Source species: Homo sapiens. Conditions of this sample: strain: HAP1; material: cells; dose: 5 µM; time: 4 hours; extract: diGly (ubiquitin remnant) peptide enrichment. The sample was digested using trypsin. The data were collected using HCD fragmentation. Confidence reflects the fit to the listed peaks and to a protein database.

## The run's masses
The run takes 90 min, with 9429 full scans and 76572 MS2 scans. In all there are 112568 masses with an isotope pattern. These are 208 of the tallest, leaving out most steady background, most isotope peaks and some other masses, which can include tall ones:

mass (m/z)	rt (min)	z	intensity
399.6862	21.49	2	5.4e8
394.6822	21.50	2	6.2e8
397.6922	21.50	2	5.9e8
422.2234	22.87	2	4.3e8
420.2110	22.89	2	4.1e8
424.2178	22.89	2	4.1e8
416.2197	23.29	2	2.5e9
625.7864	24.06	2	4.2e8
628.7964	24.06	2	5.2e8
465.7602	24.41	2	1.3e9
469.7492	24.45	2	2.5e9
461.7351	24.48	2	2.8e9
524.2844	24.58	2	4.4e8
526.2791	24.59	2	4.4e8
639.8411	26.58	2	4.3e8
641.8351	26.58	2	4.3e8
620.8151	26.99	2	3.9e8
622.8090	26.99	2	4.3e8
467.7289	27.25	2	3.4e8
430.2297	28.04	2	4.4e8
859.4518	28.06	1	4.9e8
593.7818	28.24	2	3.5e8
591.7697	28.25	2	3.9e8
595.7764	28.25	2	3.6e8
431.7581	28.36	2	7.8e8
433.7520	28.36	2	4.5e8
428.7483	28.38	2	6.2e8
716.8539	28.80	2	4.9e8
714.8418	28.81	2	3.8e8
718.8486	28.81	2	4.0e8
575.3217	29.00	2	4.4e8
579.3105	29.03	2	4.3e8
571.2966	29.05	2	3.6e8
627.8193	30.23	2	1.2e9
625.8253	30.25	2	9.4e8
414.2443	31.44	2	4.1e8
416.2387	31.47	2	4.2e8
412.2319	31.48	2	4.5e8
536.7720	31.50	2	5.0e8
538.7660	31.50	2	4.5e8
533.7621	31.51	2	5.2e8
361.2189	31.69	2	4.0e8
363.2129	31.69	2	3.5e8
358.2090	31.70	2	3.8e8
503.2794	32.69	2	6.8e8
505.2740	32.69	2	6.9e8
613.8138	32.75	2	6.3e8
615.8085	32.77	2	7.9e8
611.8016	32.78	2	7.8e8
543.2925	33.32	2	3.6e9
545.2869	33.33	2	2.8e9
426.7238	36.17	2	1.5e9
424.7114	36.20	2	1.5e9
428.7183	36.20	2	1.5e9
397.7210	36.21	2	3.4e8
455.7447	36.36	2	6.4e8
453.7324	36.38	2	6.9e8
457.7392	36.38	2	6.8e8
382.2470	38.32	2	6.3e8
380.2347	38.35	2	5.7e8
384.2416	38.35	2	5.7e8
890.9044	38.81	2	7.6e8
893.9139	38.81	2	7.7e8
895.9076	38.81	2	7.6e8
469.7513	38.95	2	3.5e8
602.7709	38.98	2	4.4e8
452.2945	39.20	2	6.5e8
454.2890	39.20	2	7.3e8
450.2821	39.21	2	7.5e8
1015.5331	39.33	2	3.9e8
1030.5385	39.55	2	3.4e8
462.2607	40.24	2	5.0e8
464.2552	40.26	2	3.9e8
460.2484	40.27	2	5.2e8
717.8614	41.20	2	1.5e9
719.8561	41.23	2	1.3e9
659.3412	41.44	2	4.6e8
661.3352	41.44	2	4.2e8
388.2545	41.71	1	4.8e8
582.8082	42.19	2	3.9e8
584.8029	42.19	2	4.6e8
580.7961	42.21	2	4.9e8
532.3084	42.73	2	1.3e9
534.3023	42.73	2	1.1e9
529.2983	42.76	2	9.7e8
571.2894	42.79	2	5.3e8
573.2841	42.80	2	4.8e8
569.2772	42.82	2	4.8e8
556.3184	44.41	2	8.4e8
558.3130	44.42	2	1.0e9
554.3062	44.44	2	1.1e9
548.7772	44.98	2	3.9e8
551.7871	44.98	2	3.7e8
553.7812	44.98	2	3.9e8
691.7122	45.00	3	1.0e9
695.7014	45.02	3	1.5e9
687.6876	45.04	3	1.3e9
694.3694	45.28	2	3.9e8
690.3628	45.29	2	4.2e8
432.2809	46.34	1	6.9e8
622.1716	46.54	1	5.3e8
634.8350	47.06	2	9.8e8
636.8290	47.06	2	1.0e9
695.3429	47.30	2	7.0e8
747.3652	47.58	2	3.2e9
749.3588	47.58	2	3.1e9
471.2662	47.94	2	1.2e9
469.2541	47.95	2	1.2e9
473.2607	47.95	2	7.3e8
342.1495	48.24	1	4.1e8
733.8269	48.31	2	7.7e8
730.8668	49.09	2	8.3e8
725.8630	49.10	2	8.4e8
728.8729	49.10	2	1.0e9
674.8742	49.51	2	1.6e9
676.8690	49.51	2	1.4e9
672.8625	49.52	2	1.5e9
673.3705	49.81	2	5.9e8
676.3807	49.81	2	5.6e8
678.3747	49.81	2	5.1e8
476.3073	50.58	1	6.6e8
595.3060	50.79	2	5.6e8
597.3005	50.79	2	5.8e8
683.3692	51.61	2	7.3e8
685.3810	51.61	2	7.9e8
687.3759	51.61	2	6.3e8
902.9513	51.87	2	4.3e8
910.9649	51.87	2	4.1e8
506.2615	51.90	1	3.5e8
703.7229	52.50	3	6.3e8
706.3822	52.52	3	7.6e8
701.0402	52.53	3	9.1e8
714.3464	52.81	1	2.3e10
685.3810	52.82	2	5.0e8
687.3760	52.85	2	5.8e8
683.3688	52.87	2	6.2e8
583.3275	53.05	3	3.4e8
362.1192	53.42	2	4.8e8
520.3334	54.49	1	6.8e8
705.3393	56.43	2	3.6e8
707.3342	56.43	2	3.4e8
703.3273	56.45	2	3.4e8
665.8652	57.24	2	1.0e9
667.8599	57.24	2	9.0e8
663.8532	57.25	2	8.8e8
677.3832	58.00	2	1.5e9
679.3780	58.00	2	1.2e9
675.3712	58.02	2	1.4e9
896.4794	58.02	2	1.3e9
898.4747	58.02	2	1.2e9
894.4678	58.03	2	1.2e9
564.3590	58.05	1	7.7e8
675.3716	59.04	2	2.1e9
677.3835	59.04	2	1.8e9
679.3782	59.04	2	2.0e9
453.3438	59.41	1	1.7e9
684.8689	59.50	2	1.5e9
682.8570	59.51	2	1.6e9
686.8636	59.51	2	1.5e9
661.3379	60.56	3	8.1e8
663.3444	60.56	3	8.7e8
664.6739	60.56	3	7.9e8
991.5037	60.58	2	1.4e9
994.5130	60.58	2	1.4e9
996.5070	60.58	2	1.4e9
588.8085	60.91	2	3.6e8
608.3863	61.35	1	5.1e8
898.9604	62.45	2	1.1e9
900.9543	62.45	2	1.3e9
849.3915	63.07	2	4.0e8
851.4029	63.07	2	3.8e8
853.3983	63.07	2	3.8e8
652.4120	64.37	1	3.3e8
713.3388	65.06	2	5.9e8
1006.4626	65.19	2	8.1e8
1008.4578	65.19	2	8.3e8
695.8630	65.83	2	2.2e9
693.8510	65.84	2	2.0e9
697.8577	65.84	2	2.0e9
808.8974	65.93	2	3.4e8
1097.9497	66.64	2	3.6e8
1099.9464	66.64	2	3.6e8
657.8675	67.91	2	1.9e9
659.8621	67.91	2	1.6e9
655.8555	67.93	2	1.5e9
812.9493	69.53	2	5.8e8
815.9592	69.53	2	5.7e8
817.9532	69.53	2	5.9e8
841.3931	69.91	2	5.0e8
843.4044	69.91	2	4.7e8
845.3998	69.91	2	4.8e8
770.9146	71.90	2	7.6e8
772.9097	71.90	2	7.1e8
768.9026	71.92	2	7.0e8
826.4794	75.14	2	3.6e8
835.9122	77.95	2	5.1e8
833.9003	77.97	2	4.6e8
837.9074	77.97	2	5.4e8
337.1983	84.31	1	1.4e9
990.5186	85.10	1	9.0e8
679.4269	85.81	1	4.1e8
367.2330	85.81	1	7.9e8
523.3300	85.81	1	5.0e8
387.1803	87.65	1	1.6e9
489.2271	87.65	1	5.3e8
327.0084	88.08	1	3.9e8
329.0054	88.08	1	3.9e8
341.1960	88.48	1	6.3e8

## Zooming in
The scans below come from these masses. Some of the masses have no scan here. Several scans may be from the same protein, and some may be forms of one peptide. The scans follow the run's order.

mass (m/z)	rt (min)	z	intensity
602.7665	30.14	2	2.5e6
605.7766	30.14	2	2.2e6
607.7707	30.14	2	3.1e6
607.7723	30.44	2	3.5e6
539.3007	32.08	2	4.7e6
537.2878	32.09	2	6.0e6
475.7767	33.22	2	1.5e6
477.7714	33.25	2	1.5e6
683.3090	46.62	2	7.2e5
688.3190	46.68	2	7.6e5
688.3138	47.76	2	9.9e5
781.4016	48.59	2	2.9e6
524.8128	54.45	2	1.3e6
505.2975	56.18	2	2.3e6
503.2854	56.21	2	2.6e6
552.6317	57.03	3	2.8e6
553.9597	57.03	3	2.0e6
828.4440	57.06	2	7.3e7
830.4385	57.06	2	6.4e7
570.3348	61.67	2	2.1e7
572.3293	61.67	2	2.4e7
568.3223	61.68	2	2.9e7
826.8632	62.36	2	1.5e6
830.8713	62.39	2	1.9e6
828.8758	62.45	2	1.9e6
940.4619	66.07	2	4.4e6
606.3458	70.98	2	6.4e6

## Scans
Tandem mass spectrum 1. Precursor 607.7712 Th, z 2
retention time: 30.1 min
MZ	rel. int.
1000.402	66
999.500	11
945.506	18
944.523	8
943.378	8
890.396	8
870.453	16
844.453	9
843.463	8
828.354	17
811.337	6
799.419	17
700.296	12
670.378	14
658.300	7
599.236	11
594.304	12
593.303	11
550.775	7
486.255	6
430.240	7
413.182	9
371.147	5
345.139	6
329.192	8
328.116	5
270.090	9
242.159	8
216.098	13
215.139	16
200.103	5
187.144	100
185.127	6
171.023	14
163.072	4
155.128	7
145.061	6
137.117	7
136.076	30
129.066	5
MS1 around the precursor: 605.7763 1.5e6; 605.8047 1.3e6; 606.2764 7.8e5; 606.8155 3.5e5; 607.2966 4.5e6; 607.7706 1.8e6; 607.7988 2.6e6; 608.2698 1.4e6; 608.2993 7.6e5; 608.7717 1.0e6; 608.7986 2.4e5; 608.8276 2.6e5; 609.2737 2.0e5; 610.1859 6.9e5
Proposed peptide: TLGDQTGEC[+125.0477]R[+10.0083]
Posterior probability: 90%
Protein: Tetratricopeptide repeat protein 28 (TTC28, Q96AY4)
Peaks accounted for: a(2) at 187.144, y(8) at 1000.402, y(6) at 828.354, b(2) at 215.139, y(5) at 700.296, y(2) at 413.182, y(7) at 943.378, DQT internal at 345.139, y(1) at 185.127

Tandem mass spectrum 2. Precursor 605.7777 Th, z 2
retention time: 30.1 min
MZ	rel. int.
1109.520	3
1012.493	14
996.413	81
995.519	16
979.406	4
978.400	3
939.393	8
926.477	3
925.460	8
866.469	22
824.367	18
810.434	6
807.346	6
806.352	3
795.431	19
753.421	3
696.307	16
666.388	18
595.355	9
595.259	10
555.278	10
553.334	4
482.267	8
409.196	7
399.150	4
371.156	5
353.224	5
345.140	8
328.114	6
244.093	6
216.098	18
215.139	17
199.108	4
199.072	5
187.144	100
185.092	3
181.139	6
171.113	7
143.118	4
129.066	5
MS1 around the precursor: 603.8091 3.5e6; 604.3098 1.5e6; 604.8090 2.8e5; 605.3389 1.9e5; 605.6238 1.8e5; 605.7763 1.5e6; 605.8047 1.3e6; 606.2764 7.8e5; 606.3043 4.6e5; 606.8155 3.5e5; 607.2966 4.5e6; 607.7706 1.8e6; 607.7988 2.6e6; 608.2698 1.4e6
Compared with scan 1, the neutral mass is about 3.99 Da lighter. The peaks in common include scan 1's b(2). Shifted by that mass: scan 1's y(1) to 181.139, y(2) to 409.196, y(5) to 696.307, y(6) to 824.367, y(7) to 939.393.
Proposed peptide: TLGDQTGEC[+125.0477]R[+6.0201]
Posterior probability: 90%
Protein: Tetratricopeptide repeat protein 28 (TTC28, Q96AY4)
Peaks accounted for: a(2) at 187.144, y(8) at 996.413, DQ-CO internal at 216.098, y(6) at 824.367, b(2) at 215.139, y(5) at 696.307, y(4) at 595.259, y(7) at 939.393, DQT internal at 345.140, y(2) at 409.196, LG internal at 171.113, y(6)-NH3 at 807.346, y(1) at 181.139, DQ internal at 244.093, LG-CO internal at 143.118, y(8)-H2O isotope at 979.406, y(8)-H2O at 978.400, y(6)-H2O at 806.352

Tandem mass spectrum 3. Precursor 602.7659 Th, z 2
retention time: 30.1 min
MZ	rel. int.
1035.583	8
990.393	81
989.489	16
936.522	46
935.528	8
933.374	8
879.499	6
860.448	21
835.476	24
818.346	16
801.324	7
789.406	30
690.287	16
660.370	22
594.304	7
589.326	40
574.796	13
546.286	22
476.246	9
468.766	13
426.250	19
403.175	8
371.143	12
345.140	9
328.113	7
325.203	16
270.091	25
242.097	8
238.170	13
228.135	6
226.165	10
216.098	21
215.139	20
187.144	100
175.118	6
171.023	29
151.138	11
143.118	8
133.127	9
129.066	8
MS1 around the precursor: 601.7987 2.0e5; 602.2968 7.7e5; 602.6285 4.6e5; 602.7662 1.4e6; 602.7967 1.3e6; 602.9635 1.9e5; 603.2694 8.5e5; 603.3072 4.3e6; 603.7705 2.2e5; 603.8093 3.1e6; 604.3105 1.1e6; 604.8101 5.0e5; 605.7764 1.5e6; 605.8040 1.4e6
Against scan 2, the neutral mass is about 6.02 Da lighter. The peaks in common include scan 2's b(2). Moved by the same mass: that scan's y(1) to 175.118, y(2) to 403.175, y(5) to 690.287, y(6) to 818.346, y(7) to 933.374.
Proposed peptide: TLGDQTGEC[+125.0477]R
Posterior probability: 90%
Protein: Tetratricopeptide repeat protein 28 (TTC28, Q96AY4)
Peaks accounted for: a(2) at 187.144, y(8) at 990.393, b(2) at 215.139, y(6) at 818.346, y(5) at 690.287, DQT internal at 345.140, y(7) at 933.374, y(2) at 403.175, y(6)-NH3 at 801.324, y(1) at 175.118

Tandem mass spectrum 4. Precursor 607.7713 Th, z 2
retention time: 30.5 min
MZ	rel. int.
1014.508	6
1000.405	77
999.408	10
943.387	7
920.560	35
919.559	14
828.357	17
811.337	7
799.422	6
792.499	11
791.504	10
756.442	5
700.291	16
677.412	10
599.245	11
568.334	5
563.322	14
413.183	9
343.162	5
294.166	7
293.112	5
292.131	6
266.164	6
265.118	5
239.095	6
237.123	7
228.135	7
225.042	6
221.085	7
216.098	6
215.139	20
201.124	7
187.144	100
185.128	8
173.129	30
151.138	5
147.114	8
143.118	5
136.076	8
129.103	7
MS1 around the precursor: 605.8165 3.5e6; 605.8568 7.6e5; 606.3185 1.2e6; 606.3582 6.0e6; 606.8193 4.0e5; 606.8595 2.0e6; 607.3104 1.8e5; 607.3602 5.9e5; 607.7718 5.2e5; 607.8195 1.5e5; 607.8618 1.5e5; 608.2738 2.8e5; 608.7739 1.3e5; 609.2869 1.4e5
Same precursor as scan 1 and at about the same time. The peaks in common include that scan's b(2), y(1), y(2), y(5), y(6), y(7) and y(8).
Proposed peptide: TLGDQTGEC[+125.0477]R[+10.0083]
Posterior probability: 90%
Protein: Tetratricopeptide repeat protein 28 (TTC28, Q96AY4)
Peaks accounted for: a(2) at 187.144, y(8) at 1000.405, b(2) at 215.139, y(6) at 828.357, y(5) at 700.291, y(4) at 599.245, y(2) at 413.183, y(1) at 185.128, y(6)-NH3 at 811.337, y(7) at 943.387

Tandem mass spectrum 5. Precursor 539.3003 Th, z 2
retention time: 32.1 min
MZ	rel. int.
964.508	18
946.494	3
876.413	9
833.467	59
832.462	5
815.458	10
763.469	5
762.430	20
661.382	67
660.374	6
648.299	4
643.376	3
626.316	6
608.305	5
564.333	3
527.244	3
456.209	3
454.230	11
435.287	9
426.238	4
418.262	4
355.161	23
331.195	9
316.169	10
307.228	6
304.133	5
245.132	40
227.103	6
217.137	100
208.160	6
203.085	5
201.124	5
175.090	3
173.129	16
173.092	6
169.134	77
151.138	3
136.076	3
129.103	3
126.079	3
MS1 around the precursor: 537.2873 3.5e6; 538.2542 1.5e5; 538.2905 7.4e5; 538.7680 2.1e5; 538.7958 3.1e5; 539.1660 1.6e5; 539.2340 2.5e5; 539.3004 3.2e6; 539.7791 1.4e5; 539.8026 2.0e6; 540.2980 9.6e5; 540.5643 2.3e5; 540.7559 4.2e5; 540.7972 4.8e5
Proposed peptide: IMATPEQVGK[+4.0251]
Posterior probability: 99%
Protein: X-ray repair cross-complementing protein 6 (XRCC6, P12956)
Peaks accounted for: a(2) at 217.137, y(6) at 661.382, y(8) at 833.467, b(2) at 245.132, PEQ internal at 355.161, y(7) at 762.430, y(9) at 964.508, PEQV internal at 454.230, y(8)-H2O at 815.458, b(3) at 316.169, y(6)²⁺ at 331.195, y(4) at 435.287, AT internal at 173.092, y(3) at 307.228, y(2) at 208.160, PE internal at 227.103, MAT internal at 304.133, MA internal at 203.085, y(4)-NH3 at 418.262, MA-CO internal at 175.090, y(1) at 151.138, y(9)-H2O at 946.494, TPEQ internal at 456.209, y(6)-H2O at 643.376, y(5) at 564.333

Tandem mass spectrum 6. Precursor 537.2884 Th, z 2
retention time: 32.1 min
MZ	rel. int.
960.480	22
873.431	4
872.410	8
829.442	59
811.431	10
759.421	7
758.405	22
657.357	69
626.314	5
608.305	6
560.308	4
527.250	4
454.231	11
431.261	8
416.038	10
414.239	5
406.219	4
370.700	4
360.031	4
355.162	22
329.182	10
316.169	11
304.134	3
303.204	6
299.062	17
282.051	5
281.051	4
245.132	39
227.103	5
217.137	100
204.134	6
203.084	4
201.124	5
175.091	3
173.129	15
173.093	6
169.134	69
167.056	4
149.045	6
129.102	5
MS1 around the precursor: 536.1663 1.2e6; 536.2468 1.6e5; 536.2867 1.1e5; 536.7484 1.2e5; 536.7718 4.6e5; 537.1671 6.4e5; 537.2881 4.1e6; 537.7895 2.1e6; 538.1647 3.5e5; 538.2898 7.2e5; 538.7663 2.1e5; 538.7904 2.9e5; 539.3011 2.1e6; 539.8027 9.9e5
Against scan 5, the neutral mass is about 4.02 Da lighter. Recurring here: that scan's b(2) and b(3). Shifted by that mass: that scan's y(2) to 204.134, y(3) to 303.204, y(4) to 431.261, y(5) to 560.308, y(6) to 657.357.
Proposed peptide: IMATPEQVGK
Posterior probability: 99%
Protein: X-ray repair cross-complementing protein 6 (XRCC6, P12956)
Peaks accounted for: a(2) at 217.137, y(6) at 657.357, y(8) at 829.442, b(2) at 245.132, y(7) at 758.405, PEQ internal at 355.162, y(9) at 960.480, PEQV internal at 454.231, b(3) at 316.169, y(8)-H2O at 811.431, y(6)²⁺ at 329.182, y(4) at 431.261, y(3) at 303.204, y(2) at 204.134, AT internal at 173.093, y(1)-H2O at 129.102, PE internal at 227.103, y(4)-NH3 at 414.239, y(5) at 560.308, y(7)-H2O²⁺ at 370.700, y(8)-H2O²⁺ at 406.219, MA internal at 203.084, MA-CO internal at 175.091, MAT internal at 304.134

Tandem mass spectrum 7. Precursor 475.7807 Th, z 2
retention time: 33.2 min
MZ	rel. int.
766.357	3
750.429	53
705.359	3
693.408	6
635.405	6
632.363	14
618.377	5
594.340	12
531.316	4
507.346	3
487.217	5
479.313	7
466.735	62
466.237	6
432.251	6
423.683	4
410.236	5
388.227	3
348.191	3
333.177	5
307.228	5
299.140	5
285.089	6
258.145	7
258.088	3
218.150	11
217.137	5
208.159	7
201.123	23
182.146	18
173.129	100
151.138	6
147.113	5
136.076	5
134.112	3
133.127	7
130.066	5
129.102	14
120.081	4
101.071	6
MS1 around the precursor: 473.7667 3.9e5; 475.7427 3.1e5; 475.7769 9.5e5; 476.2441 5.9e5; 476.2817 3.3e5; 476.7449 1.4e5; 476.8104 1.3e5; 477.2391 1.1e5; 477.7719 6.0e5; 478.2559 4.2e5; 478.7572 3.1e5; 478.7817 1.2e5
Proposed peptide: SLGVDSQIK[+4.0251]
Posterior probability: 90%
Protein: Phospholipase A-2-activating protein (PLAA, Q9Y263)
Peaks accounted for: a(2) at 173.129, y(7) at 750.429, b(2) at 201.123, y(5) at 594.340, b(3) at 258.145, y(1)-H2O at 133.127, y(4) at 479.313, imm. Q at 101.071, y(6) at 693.408, y(1) at 151.138, y(1)-NH3 at 134.112

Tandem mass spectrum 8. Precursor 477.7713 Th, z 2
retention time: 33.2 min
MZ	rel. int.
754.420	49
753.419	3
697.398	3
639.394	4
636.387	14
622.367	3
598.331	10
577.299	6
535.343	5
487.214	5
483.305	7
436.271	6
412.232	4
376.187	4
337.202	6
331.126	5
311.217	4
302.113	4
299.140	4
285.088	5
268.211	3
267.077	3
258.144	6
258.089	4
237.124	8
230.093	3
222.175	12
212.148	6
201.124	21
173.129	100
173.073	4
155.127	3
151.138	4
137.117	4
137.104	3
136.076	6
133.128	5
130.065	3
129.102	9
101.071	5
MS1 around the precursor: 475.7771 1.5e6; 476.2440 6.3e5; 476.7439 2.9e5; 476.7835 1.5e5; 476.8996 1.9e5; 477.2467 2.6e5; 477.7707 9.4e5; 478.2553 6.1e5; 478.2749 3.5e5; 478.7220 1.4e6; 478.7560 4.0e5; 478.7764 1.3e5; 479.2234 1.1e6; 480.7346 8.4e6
Compared with scan 7, the neutral mass is about 3.98 Da heavier. Recurring here: scan 7's b(2) and b(3). Shifted by that mass: scan 7's y(4) to 483.305, y(5) to 598.331, y(6) to 697.398, y(7) to 754.420.
Proposed peptide: SLGVDSQIK[+8.0142]
Posterior probability: 99%
Protein: Phospholipase A-2-activating protein (PLAA, Q9Y263)
Peaks accounted for: a(2) at 173.129, y(7) at 754.420, b(2) at 201.124, y(5) at 598.331, y(4) at 483.305, b(3) at 258.144, imm. Q at 101.071, DSQ internal at 331.126, y(1)-H2O at 137.117, y(1) at 155.127, y(2) at 268.211, y(6) at 697.398

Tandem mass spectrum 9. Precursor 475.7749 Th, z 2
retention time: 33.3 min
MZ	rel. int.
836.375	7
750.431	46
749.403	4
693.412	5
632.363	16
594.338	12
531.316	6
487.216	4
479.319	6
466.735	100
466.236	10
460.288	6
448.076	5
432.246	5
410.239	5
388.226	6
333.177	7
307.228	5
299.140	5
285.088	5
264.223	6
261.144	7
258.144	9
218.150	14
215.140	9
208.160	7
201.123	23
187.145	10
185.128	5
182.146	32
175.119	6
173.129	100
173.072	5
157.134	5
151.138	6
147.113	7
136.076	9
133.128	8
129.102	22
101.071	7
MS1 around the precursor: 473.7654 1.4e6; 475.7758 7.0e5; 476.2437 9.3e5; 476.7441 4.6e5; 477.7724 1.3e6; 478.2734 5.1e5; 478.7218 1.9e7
Same precursor as scan 7 and at about the same time. The peaks in common include that scan's b(2), b(3), y(1), y(4), y(5), y(6) and y(7).
Proposed peptide: SLGVDSQIK[+4.0251]
Posterior probability: 99%
Protein: Phospholipase A-2-activating protein (PLAA, Q9Y263)
Peaks accounted for: a(2) at 173.129, y(7) at 750.431, b(2) at 201.123, y(5) at 594.338, b(3) at 258.144, y(1)-H2O at 133.128, imm. Q at 101.071, y(1) at 151.138, y(4) at 479.319, y(2) at 264.223, y(6) at 693.412

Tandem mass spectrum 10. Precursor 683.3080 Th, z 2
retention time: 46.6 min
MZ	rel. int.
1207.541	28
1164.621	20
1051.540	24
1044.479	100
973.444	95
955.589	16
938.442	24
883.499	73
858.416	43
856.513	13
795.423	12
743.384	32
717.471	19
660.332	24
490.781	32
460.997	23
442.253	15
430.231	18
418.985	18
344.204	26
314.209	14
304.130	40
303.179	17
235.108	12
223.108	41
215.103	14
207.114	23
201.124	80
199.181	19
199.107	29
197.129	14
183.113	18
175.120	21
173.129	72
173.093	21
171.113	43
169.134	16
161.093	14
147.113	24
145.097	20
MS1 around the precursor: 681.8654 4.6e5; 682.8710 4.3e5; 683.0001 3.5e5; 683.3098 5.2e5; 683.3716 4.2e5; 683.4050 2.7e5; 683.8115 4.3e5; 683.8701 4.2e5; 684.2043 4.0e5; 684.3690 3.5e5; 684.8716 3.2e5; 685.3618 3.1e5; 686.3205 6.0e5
Proposed peptide: GTYADDC[+125.0477]LVQR
Posterior probability: 90%
Protein: rRNA-processing protein FCF1 homolog (FCF1, Q9Y324)
Peaks accounted for: y(8) at 1044.479, y(7) at 973.444, y(6) at 858.416, b(3)-H2O at 304.130, y(5) at 743.384, y(9) at 1207.541, y(1) at 175.120, y(2) at 303.179

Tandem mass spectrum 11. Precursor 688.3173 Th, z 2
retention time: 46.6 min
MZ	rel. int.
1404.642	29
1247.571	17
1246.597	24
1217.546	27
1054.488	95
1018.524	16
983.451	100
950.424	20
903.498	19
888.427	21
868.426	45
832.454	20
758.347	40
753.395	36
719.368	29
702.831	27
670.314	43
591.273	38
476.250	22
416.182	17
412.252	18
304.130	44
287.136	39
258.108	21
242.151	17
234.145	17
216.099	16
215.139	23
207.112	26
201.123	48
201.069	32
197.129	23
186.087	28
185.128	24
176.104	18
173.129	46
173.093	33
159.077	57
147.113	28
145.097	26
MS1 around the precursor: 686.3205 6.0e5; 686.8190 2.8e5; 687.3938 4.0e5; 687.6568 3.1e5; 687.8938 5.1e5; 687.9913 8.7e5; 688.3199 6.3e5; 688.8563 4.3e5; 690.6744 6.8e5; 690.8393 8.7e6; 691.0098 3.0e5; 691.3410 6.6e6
Compared with scan 10, this peptide measures about 10.02 Da heavier. Shifted by that mass: that scan's y(5) to 753.395, y(6) to 868.426, y(7) to 983.451, y(8) to 1054.488, y(9) to 1217.546.
Proposed peptide: GTYADDC[+125.0477]LVQR[+10.0083]
Posterior probability: 90%
Protein: rRNA-processing protein FCF1 homolog (FCF1, Q9Y324)
Peaks accounted for: y(7) at 983.451, y(8) at 1054.488, b(2) at 159.077, y(6) at 868.426, b(3)-H2O at 304.130, y(5) at 753.395, y(9) at 1217.546, y(1) at 185.128, y(3) at 412.252

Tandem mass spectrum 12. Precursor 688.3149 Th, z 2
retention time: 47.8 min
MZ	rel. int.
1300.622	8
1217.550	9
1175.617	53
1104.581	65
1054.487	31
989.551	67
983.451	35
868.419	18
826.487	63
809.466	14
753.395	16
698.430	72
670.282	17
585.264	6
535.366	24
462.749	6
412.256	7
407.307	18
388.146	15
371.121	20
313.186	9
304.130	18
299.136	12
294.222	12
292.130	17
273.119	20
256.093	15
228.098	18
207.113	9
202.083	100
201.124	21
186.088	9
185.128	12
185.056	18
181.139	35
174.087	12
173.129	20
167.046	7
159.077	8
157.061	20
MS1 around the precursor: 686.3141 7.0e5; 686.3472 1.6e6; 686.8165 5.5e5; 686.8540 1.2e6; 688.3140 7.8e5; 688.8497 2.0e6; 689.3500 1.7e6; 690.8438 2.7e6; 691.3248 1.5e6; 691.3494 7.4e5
Same precursor as scan 11. The peaks in common include scan 11's b(2), y(1), y(3), y(5), y(6), y(7), y(8) and y(9).
Proposed peptide: GTYADDC[+125.0477]LVQR[+10.0083]
Posterior probability: 90%
Protein: rRNA-processing protein FCF1 homolog (FCF1, Q9Y324)
Peaks accounted for: y(7) at 983.451, y(8) at 1054.487, y(6) at 868.419, b(3)-H2O at 304.130, y(5) at 753.395, y(1) at 185.128, y(2) at 313.186, y(9) at 1217.550, b(2) at 159.077, y(3) at 412.256

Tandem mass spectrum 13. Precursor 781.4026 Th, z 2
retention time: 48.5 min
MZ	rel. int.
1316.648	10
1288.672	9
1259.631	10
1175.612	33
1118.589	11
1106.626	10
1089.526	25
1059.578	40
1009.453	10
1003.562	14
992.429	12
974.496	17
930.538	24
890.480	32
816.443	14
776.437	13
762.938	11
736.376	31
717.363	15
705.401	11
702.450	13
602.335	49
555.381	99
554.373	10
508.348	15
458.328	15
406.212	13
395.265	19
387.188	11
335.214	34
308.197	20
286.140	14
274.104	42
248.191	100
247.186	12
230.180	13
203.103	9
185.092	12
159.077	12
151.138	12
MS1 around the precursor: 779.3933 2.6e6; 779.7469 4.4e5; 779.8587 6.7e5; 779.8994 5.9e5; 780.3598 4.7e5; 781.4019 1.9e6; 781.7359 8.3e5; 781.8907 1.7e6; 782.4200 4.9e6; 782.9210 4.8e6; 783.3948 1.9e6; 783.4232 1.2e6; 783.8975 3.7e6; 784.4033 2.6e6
Proposed peptide: TGDLGDINAEQLPGR[+6.0201]
Posterior probability: 99%
Protein: Phospholipase A-2-activating protein (PLAA, Q9Y263)
Peaks accounted for: b(3) at 274.104, y(3) at 335.214, y(11) at 1175.612, y(8) at 890.480, GDL internal at 286.140, y(9) at 1003.562, y(7) at 776.437, b(2) at 159.077, b(4) at 387.188, y(6) at 705.401, y(10) at 1118.589

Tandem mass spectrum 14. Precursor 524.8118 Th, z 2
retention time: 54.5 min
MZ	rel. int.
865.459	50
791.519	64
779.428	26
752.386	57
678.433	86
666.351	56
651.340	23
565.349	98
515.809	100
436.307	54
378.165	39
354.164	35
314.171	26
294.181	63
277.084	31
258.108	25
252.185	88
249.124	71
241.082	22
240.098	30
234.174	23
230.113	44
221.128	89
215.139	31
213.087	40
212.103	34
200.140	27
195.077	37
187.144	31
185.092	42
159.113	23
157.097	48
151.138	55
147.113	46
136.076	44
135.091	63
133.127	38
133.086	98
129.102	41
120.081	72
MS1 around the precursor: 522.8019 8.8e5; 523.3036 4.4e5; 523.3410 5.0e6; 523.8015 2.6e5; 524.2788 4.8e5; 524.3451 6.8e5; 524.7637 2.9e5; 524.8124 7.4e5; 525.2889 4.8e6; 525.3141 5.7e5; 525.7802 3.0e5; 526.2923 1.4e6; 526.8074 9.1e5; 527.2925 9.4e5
Proposed peptide: QELLEALTK[+4.0251]
Posterior probability: 99%
Protein: X-ray repair cross-complementing protein 6 (XRCC6, P12956)
Peaks accounted for: precursor-H2O²⁺ at 515.809, y(5) at 565.349, y(2) at 252.185, y(6) at 678.433, y(7) at 791.519, b(6)-H2O at 666.351, y(1) at 151.138, y(4) at 436.307, a(2) at 230.113, y(1)-H2O at 133.127, b(3)-NH3 at 354.164, LT internal at 215.139, LT-CO internal at 187.144, b(2)-H2O at 240.098, b(7)-H2O at 779.428, LEA internal at 314.171, b(2) at 258.108, y(2)-H2O at 234.174, b(2)-NH3 at 241.082

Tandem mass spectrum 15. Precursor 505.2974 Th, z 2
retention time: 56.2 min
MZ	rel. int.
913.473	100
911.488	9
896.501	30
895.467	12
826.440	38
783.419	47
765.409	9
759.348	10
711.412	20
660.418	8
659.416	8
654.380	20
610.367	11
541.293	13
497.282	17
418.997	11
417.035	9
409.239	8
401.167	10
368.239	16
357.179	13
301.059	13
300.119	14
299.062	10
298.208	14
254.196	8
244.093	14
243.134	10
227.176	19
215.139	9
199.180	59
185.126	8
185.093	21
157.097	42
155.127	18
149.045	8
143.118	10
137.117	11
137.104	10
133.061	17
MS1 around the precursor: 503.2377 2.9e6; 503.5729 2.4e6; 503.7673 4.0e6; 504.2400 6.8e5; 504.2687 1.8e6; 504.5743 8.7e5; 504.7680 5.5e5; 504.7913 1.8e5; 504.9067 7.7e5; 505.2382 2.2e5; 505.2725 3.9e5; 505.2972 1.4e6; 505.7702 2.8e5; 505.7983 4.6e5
Proposed peptide: ILELDQFK[+4.0251]
Posterior probability: 99%
Protein: X-ray repair cross-complementing protein 6 (XRCC6, P12956)
Peaks accounted for: a(2) at 199.180, y(6) at 783.419, y(7) at 896.501, y(5) at 654.380, b(2) at 227.176, y(2) at 298.208, LDQ internal at 357.179, y(4) at 541.293, y(6)-H2O at 765.409, y(3)-NH3 at 409.239

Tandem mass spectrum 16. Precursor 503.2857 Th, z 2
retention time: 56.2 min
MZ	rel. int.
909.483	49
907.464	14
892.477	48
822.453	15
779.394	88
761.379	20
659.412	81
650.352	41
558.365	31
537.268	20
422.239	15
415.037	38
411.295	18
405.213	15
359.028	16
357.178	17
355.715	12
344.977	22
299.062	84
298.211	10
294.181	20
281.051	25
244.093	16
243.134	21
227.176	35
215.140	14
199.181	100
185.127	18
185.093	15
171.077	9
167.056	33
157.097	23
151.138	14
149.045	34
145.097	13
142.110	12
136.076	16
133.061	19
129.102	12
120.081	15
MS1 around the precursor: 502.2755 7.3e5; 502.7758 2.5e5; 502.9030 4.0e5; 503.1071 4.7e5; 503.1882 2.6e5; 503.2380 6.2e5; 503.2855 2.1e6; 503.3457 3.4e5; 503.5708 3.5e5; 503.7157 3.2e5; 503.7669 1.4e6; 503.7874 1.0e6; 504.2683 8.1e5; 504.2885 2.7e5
Relative to scan 15, this peptide measures about 4.02 Da lighter. Shared peaks include that scan's b(2). Shifted by that mass: scan 15's y(2) to 294.181, y(4) to 537.268, y(5) to 650.352, y(6) to 779.394, y(7) to 892.477.
Proposed peptide: ILELDQFK
Posterior probability: 99%
Protein: X-ray repair cross-complementing protein 6 (XRCC6, P12956)
Peaks accounted for: a(2) at 199.181, y(6) at 779.394, y(7) at 892.477, y(5) at 650.352, b(2) at 227.176, y(4) at 537.268, y(6)-H2O at 761.379, y(2) at 294.181, LDQ internal at 357.178, imm. F at 120.081, y(3) at 422.239, y(3)-NH3 at 405.213, y(1)-H2O at 129.102

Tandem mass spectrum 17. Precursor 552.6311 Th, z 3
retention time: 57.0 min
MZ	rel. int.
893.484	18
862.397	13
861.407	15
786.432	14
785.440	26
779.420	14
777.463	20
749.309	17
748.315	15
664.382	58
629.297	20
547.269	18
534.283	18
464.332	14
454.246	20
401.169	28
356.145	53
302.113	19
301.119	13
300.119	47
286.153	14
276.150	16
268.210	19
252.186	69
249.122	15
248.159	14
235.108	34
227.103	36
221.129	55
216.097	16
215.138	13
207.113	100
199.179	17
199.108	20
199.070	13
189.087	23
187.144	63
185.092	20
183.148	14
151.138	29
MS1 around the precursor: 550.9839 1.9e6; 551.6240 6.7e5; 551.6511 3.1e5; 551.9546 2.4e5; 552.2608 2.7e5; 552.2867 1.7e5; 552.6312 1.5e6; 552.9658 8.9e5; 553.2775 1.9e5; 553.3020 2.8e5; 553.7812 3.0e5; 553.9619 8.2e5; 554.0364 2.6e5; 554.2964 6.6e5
Proposed peptide: TFNTSTGGLLLPSDTK[+4.0251]
Posterior probability: 90%
Protein: X-ray repair cross-complementing protein 6 (XRCC6, P12956)
Peaks accounted for: y(2) at 252.186, y(6) at 664.382, a(2) at 221.129, PSD internal at 300.119, y(1) at 151.138, PSDT internal at 401.169, y(4) at 454.246, y(7) at 777.463, b(8)-NH3 at 749.309, y(5)²⁺ at 276.150, TGG internal at 216.097, b(9)-H2O at 861.407, b(2) at 249.122, b(9)-NH3 at 862.397

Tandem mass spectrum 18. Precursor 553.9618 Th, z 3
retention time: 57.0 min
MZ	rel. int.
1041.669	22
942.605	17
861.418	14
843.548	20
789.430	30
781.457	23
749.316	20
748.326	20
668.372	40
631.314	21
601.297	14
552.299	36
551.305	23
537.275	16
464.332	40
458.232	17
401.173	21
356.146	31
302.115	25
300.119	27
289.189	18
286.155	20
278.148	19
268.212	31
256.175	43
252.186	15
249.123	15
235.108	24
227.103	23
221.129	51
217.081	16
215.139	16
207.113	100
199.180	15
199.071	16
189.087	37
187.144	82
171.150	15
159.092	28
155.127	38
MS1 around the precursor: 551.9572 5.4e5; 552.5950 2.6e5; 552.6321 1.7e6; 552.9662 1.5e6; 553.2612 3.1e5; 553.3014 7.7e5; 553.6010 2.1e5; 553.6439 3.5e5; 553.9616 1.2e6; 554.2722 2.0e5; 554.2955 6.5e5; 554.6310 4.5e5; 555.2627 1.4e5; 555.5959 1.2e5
Relative to scan 17, this peptide measures about 3.99 Da heavier. The peaks in common include that scan's b(2). Moved by the same mass, divided by the ion's charge: scan 17's y(1) to 155.127, y(2) to 256.175, y(4) to 458.232, y(5)²⁺ to 278.148, y(6) to 668.372.
Proposed peptide: TFNTSTGGLLLPSDTK[+8.0142]
Posterior probability: 90%
Protein: X-ray repair cross-complementing protein 6 (XRCC6, P12956)
Peaks accounted for: a(2) at 221.129, y(2) at 256.175, y(6) at 668.372, y(1) at 155.127, PSD internal at 300.119, y(7) at 781.457, b(8)-NH3 at 749.316, b(8)-H2O at 748.326, y(5)²⁺ at 278.148, y(4) at 458.232, y(5)-H2O at 537.275, b(2) at 249.123, b(9)-H2O at 861.418

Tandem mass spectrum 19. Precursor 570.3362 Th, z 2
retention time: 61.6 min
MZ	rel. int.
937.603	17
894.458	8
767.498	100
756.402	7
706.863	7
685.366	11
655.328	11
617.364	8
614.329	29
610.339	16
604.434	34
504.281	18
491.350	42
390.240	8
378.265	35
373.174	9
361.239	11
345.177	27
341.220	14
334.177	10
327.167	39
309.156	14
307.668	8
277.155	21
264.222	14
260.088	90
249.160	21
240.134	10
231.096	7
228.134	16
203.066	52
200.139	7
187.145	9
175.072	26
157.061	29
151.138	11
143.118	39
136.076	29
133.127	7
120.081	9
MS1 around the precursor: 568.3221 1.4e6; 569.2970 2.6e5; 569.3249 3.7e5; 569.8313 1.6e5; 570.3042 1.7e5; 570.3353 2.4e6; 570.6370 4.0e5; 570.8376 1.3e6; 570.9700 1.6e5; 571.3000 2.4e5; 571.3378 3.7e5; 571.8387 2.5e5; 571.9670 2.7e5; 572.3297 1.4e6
Proposed peptide: SDGIYIINLK[+4.0251]
Posterior probability: 99%
Protein: Small ribosomal subunit protein uS2B (RPSA2, A0A8I5KQE6) (or a close relative)
Peaks accounted for: y(6) at 767.498, b(3) at 260.088, b(2) at 203.066, y(4) at 491.350, y(3) at 378.265, y(5) at 604.434, imm. Y at 136.076, a(4) at 345.177, a(2) at 175.072, IY-CO internal at 249.160, IY internal at 277.155, YIIN internal at 504.281, y(8) at 937.603, IN internal at 228.134, IIN internal at 341.220, y(2) at 264.222, y(3)-NH3 at 361.239, y(1) at 151.138, GIY internal at 334.177, b(4) at 373.174, IYI internal at 390.240, IN-CO internal at 200.139, y(1)-H2O at 133.127

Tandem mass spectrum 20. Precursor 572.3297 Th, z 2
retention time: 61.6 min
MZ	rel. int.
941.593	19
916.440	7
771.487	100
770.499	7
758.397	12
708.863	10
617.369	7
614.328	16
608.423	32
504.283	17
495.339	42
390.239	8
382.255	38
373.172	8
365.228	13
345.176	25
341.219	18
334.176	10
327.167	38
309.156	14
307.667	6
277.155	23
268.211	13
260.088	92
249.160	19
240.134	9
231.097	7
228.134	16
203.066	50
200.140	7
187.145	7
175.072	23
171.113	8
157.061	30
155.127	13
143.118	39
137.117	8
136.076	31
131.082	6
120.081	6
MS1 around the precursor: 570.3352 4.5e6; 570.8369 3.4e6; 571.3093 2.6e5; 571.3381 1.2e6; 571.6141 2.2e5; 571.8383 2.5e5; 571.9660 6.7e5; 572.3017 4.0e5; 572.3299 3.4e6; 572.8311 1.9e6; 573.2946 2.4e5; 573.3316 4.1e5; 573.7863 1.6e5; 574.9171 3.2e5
Against scan 19, this peptide measures about 3.99 Da heavier. Recurring here: that scan's b(2), b(3) and b(4). Moved by the same mass: scan 19's y(1) to 155.127, y(2) to 268.211, y(3) to 382.255, y(4) to 495.339, y(5) to 608.423.
Proposed peptide: SDGIYIINLK[+8.0142]
Posterior probability: 99%
Protein: Small ribosomal subunit protein uS2B (RPSA2, A0A8I5KQE6) (or a close relative)
Peaks accounted for: y(6) at 771.487, b(3) at 260.088, b(2) at 203.066, y(4) at 495.339, GI-CO internal at 143.118, y(3) at 382.255, y(5) at 608.423, imm. Y at 136.076, a(4) at 345.176, IY internal at 277.155, a(2) at 175.072, y(8) at 941.593, IY-CO internal at 249.160, IIN internal at 341.219, YIIN internal at 504.283, IN internal at 228.134, y(2) at 268.211, y(1) at 155.127, y(3)-NH3 at 365.228, GIY internal at 334.176, IYI internal at 390.239, b(4) at 373.172, GI internal at 171.113, y(1)-H2O at 137.117, IN-CO internal at 200.140

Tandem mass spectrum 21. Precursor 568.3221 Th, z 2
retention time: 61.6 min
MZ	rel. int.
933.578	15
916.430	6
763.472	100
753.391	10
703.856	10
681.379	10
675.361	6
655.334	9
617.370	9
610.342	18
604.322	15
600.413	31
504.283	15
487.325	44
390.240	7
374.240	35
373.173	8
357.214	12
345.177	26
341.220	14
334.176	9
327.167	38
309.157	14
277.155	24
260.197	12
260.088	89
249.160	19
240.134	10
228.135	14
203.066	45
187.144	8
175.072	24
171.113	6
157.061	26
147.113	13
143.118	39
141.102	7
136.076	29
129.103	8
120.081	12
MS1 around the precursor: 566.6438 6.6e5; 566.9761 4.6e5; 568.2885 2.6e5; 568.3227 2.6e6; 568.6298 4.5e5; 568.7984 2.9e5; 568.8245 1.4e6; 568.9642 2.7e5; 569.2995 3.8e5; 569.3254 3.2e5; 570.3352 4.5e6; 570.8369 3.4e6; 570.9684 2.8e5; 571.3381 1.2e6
Against scan 19, the neutral mass is about 4.03 Da lighter. Recurring here: that scan's b(2), b(3) and b(4). Shifted by that mass: scan 19's y(1) to 147.113, y(2) to 260.197, y(3) to 374.240, y(4) to 487.325, y(5) to 600.413.
Proposed peptide: SDGIYIINLK
Posterior probability: 99%
Protein: Small ribosomal subunit protein uS2B (RPSA2, A0A8I5KQE6) (or a close relative)
Peaks accounted for: y(6) at 763.472, b(3) at 260.088, b(2) at 203.066, y(4) at 487.325, GI-CO internal at 143.118, y(3) at 374.240, y(5) at 600.413, imm. Y at 136.076, a(4) at 345.177, a(2) at 175.072, IY internal at 277.155, IY-CO internal at 249.160, y(8) at 933.578, YIIN internal at 504.283, IIN internal at 341.220, IN internal at 228.135, y(1) at 147.113, y(2) at 260.197, y(3)-NH3 at 357.214, GIY internal at 334.176, y(1)-H2O at 129.103, b(4) at 373.173, IYI internal at 390.240, GI internal at 171.113

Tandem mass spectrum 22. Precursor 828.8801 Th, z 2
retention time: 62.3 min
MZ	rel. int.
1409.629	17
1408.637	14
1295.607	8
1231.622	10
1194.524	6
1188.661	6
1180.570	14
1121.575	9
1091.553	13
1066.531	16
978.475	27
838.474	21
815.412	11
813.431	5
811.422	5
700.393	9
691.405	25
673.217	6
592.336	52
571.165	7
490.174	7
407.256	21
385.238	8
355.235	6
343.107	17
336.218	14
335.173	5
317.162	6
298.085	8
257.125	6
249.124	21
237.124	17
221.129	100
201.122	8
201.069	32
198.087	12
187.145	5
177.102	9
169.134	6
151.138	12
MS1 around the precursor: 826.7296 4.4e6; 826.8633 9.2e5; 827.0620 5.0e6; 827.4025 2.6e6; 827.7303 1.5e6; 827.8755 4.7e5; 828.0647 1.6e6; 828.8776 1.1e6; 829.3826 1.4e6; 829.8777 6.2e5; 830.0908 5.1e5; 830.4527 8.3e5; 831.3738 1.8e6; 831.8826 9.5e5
Proposed peptide: TFC[+125.0477]NC[+125.0477]FVGQAGQK[+4.0251]
Posterior probability: 90%
Protein: Phospholipase A-2-activating protein (PLAA, Q9Y263)
Peaks accounted for: a(2) at 221.129, y(6) at 592.336, y(7) at 691.405, b(2) at 249.124, y(8) at 838.474, y(4) at 407.256, y(11) isotope at 1409.629, C[+125.0477]N internal at 343.107, y(9) at 1066.531, y(10) at 1180.570, y(3) at 336.218, y(11) at 1408.637, y(1) at 151.138, FC[+125.0477]N internal at 490.174, C[+125.0477]NC[+125.0477] internal at 571.165, GQA internal at 257.125

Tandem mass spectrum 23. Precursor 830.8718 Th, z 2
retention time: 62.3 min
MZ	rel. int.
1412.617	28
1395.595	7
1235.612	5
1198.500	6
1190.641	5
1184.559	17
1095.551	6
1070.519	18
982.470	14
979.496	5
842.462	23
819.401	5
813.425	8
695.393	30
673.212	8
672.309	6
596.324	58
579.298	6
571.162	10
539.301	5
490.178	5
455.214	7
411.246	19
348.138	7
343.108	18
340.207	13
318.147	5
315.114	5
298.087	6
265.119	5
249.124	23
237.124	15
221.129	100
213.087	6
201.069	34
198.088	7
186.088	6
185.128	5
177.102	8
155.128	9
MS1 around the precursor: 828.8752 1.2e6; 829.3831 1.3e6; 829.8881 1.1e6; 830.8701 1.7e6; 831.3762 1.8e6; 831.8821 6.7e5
Relative to scan 22, this peptide measures about 3.98 Da heavier. Recurring here: that scan's b(2). Moved by the same mass: scan 22's y(3) to 340.207, y(4) to 411.246, y(6) to 596.324, y(7) to 695.393, y(8) to 842.462.
Proposed peptide: TFC[+125.0477]NC[+125.0477]FVGQAGQK[+8.0142]
Posterior probability: 90%
Protein: Phospholipase A-2-activating protein (PLAA, Q9Y263)
Peaks accounted for: a(2) at 221.129, y(6) at 596.324, y(7) at 695.393, y(11) at 1412.617, y(8) at 842.462, b(2) at 249.124, y(4) at 411.246, C[+125.0477]N internal at 343.108, y(9) at 1070.519, y(10) at 1184.559, y(3) at 340.207, C[+125.0477]NC[+125.0477] internal at 571.162, y(1) at 155.128, y(11)-NH3 at 1395.595, GQ internal at 186.088, y(6)-NH3 at 579.298, FC[+125.0477]N internal at 490.178, y(5) at 539.301, C[+125.0477]N-CO internal at 315.114

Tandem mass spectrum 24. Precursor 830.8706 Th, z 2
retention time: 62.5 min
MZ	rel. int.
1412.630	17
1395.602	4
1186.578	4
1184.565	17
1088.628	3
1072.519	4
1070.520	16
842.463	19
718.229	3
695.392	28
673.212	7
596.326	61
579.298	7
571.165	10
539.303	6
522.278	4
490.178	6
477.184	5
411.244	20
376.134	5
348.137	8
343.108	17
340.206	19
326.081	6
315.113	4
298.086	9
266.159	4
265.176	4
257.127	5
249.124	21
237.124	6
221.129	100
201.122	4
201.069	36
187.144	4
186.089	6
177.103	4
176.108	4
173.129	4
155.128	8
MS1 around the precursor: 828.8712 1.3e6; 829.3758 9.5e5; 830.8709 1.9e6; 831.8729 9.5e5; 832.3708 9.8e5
Same precursor as scan 23 and at about the same time. Recurring here: scan 23's y(4), y(5), y(6), y(7), y(8), y(9), y(10) and y(11).
Proposed peptide: TFC[+125.0477]NC[+125.0477]FVGQAGQK[+8.0142]
Posterior probability: 90%
Protein: Phospholipase A-2-activating protein (PLAA, Q9Y263)
Peaks accounted for: a(2) at 221.129, y(6) at 596.326, y(7) at 695.392, b(2) at 249.124, y(4) at 411.244, y(3) at 340.206, y(8) at 842.463, y(11) at 1412.630, C[+125.0477]N internal at 343.108, y(10) at 1184.565, y(9) at 1070.520, C[+125.0477]NC[+125.0477] internal at 571.165, FC[+125.0477]-CO internal at 348.137, y(1) at 155.128, y(6)-NH3 at 579.298, FC[+125.0477]N internal at 490.178, GQ internal at 186.089, y(5) at 539.303, GQA internal at 257.127, FC[+125.0477] internal at 376.134, b(3) at 477.184, y(11)-NH3 at 1395.602, y(5)-NH3 at 522.278, y(2)-H2O at 265.176, C[+125.0477]N-CO internal at 315.113, y(2)-NH3 at 266.159, FC[+125.0477]NC[+125.0477] internal at 718.229

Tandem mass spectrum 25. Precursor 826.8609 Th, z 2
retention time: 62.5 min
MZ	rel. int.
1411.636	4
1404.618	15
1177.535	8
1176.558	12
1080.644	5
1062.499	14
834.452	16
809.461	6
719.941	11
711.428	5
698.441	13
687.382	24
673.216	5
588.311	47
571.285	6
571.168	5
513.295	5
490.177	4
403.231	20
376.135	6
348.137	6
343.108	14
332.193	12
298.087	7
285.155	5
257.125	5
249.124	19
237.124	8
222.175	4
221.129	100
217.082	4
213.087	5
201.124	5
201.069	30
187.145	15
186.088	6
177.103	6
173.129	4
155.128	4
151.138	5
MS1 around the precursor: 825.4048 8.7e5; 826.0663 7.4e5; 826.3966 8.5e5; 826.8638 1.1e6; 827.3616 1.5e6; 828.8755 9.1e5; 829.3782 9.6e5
Compared with scan 22, this peptide measures about 4.04 Da lighter. Recurring here: that scan's b(2). Shifted by that mass: that scan's y(6) to 588.311, y(7) to 687.382, y(8) to 834.452, y(9) to 1062.499, y(10) to 1176.558.
Proposed peptide: TFC[+125.0477]NC[+125.0477]FVGQAGQK
Posterior probability: 90%
Protein: Phospholipase A-2-activating protein (PLAA, Q9Y263)
Peaks accounted for: a(2) at 221.129, y(6) at 588.311, y(7) at 687.382, y(4) at 403.231, b(2) at 249.124, y(8) at 834.452, y(11) at 1404.618, C[+125.0477]N internal at 343.108, y(9) at 1062.499, y(10) at 1176.558, y(3) at 332.193, GQ internal at 186.088, y(6)-NH3 at 571.285, FC[+125.0477]-CO internal at 348.137, FC[+125.0477] internal at 376.135, GQA internal at 257.125, C[+125.0477]NC[+125.0477] internal at 571.168, VGQ internal at 285.155, FC[+125.0477]N internal at 490.177

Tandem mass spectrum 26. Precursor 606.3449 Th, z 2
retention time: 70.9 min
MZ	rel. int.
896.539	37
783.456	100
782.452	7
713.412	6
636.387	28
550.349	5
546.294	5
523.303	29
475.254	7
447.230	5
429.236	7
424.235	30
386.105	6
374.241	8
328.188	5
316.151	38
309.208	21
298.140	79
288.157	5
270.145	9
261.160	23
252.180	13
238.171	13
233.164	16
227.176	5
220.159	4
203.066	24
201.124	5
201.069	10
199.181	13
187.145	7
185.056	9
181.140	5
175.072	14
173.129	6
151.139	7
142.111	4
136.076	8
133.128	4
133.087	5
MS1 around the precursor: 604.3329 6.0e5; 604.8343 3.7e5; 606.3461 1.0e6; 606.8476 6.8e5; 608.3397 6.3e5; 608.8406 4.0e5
Proposed peptide: DSLIFLVDASK[+4.0251]
Posterior probability: 99%
Protein: X-ray repair cross-complementing protein 6 (XRCC6, P12956)
Peaks accounted for: y(7) at 783.456, b(3)-H2O at 298.140, b(3) at 316.151, y(8) at 896.539, y(4) at 424.235, y(5) at 523.303, y(6) at 636.387, b(2) at 203.066, IF internal at 261.160, y(3) at 309.208, IF-CO internal at 233.164, a(2) at 175.072, LI-CO internal at 199.181, y(2) at 238.171, b(2)-H2O at 185.056, b(4) at 429.236, FLVD internal at 475.254, y(1) at 151.139, SL-CO internal at 173.129, a(3) at 288.157, LI internal at 227.176, LVD internal at 328.188, SL internal at 201.124, y(1)-H2O at 133.128, y(2)-H2O at 220.159

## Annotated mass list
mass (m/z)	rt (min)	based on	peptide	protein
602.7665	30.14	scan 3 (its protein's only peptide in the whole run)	TLGDQTGEC[+125.0477]R	TTC28 (rests on one peptide)
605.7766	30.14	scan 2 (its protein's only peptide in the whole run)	TLGDQTGEC[+125.0477]R[+6.0201]	TTC28 (rests on one peptide)
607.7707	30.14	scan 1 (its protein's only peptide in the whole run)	TLGDQTGEC[+125.0477]R[+10.0083]	TTC28 (rests on one peptide)
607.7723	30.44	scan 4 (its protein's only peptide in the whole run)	TLGDQTGEC[+125.0477]R[+10.0083]	TTC28 (rests on one peptide)
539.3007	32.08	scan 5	IMATPEQVGK[+4.0251]	XRCC6
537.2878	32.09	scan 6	IMATPEQVGK	XRCC6
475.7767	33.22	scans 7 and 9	SLGVDSQIK[+4.0251]	PLAA
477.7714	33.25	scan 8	SLGVDSQIK[+8.0142]	PLAA
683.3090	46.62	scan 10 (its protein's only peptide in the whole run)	GTYADDC[+125.0477]LVQR	FCF1 (rests on one peptide)
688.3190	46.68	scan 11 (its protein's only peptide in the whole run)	GTYADDC[+125.0477]LVQR[+10.0083]	FCF1 (rests on one peptide)
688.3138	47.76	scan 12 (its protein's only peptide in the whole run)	GTYADDC[+125.0477]LVQR[+10.0083]	FCF1 (rests on one peptide)
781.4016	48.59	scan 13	TGDLGDINAEQLPGR[+6.0201]	PLAA
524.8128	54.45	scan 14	QELLEALTK[+4.0251]	XRCC6
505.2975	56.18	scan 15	ILELDQFK[+4.0251]	XRCC6
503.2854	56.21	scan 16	ILELDQFK	XRCC6
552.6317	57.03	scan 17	TFNTSTGGLLLPSDTK[+4.0251]	XRCC6
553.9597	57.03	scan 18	TFNTSTGGLLLPSDTK[+8.0142]	XRCC6
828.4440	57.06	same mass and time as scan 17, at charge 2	TFNTSTGGLLLPSDTK[+4.0251]	XRCC6
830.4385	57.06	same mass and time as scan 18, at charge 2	TFNTSTGGLLLPSDTK[+8.0142]	XRCC6
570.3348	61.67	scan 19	SDGIYIINLK[+4.0251]	RPSA2 (or a close relative)
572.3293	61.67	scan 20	SDGIYIINLK[+8.0142]	RPSA2 (or a close relative)
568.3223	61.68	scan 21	SDGIYIINLK	RPSA2 (or a close relative)
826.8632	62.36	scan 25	TFC[+125.0477]NC[+125.0477]FVGQAGQK	PLAA
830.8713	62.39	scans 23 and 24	TFC[+125.0477]NC[+125.0477]FVGQAGQK[+8.0142]	PLAA
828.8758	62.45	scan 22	TFC[+125.0477]NC[+125.0477]FVGQAGQK[+4.0251]	PLAA
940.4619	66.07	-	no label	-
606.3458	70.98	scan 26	DSLIFLVDASK[+4.0251]	XRCC6

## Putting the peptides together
- Scans 5, 6, 14, 15, 16, 17, 18 and 26: 5 peptides of X-ray repair cross-complementing protein 6 (XRCC6, P12956). These scans cover residues 36-46, 116-123, 302-317, 452-461 and 597-605 of its 609 residues.
- Scans 7, 8, 9, 13, 22, 23, 24 and 25: 3 peptides of Phospholipase A-2-activating protein (PLAA, Q9Y263). These scans cover residues 326-340, 662-674 and 765-773 of its 795 residues.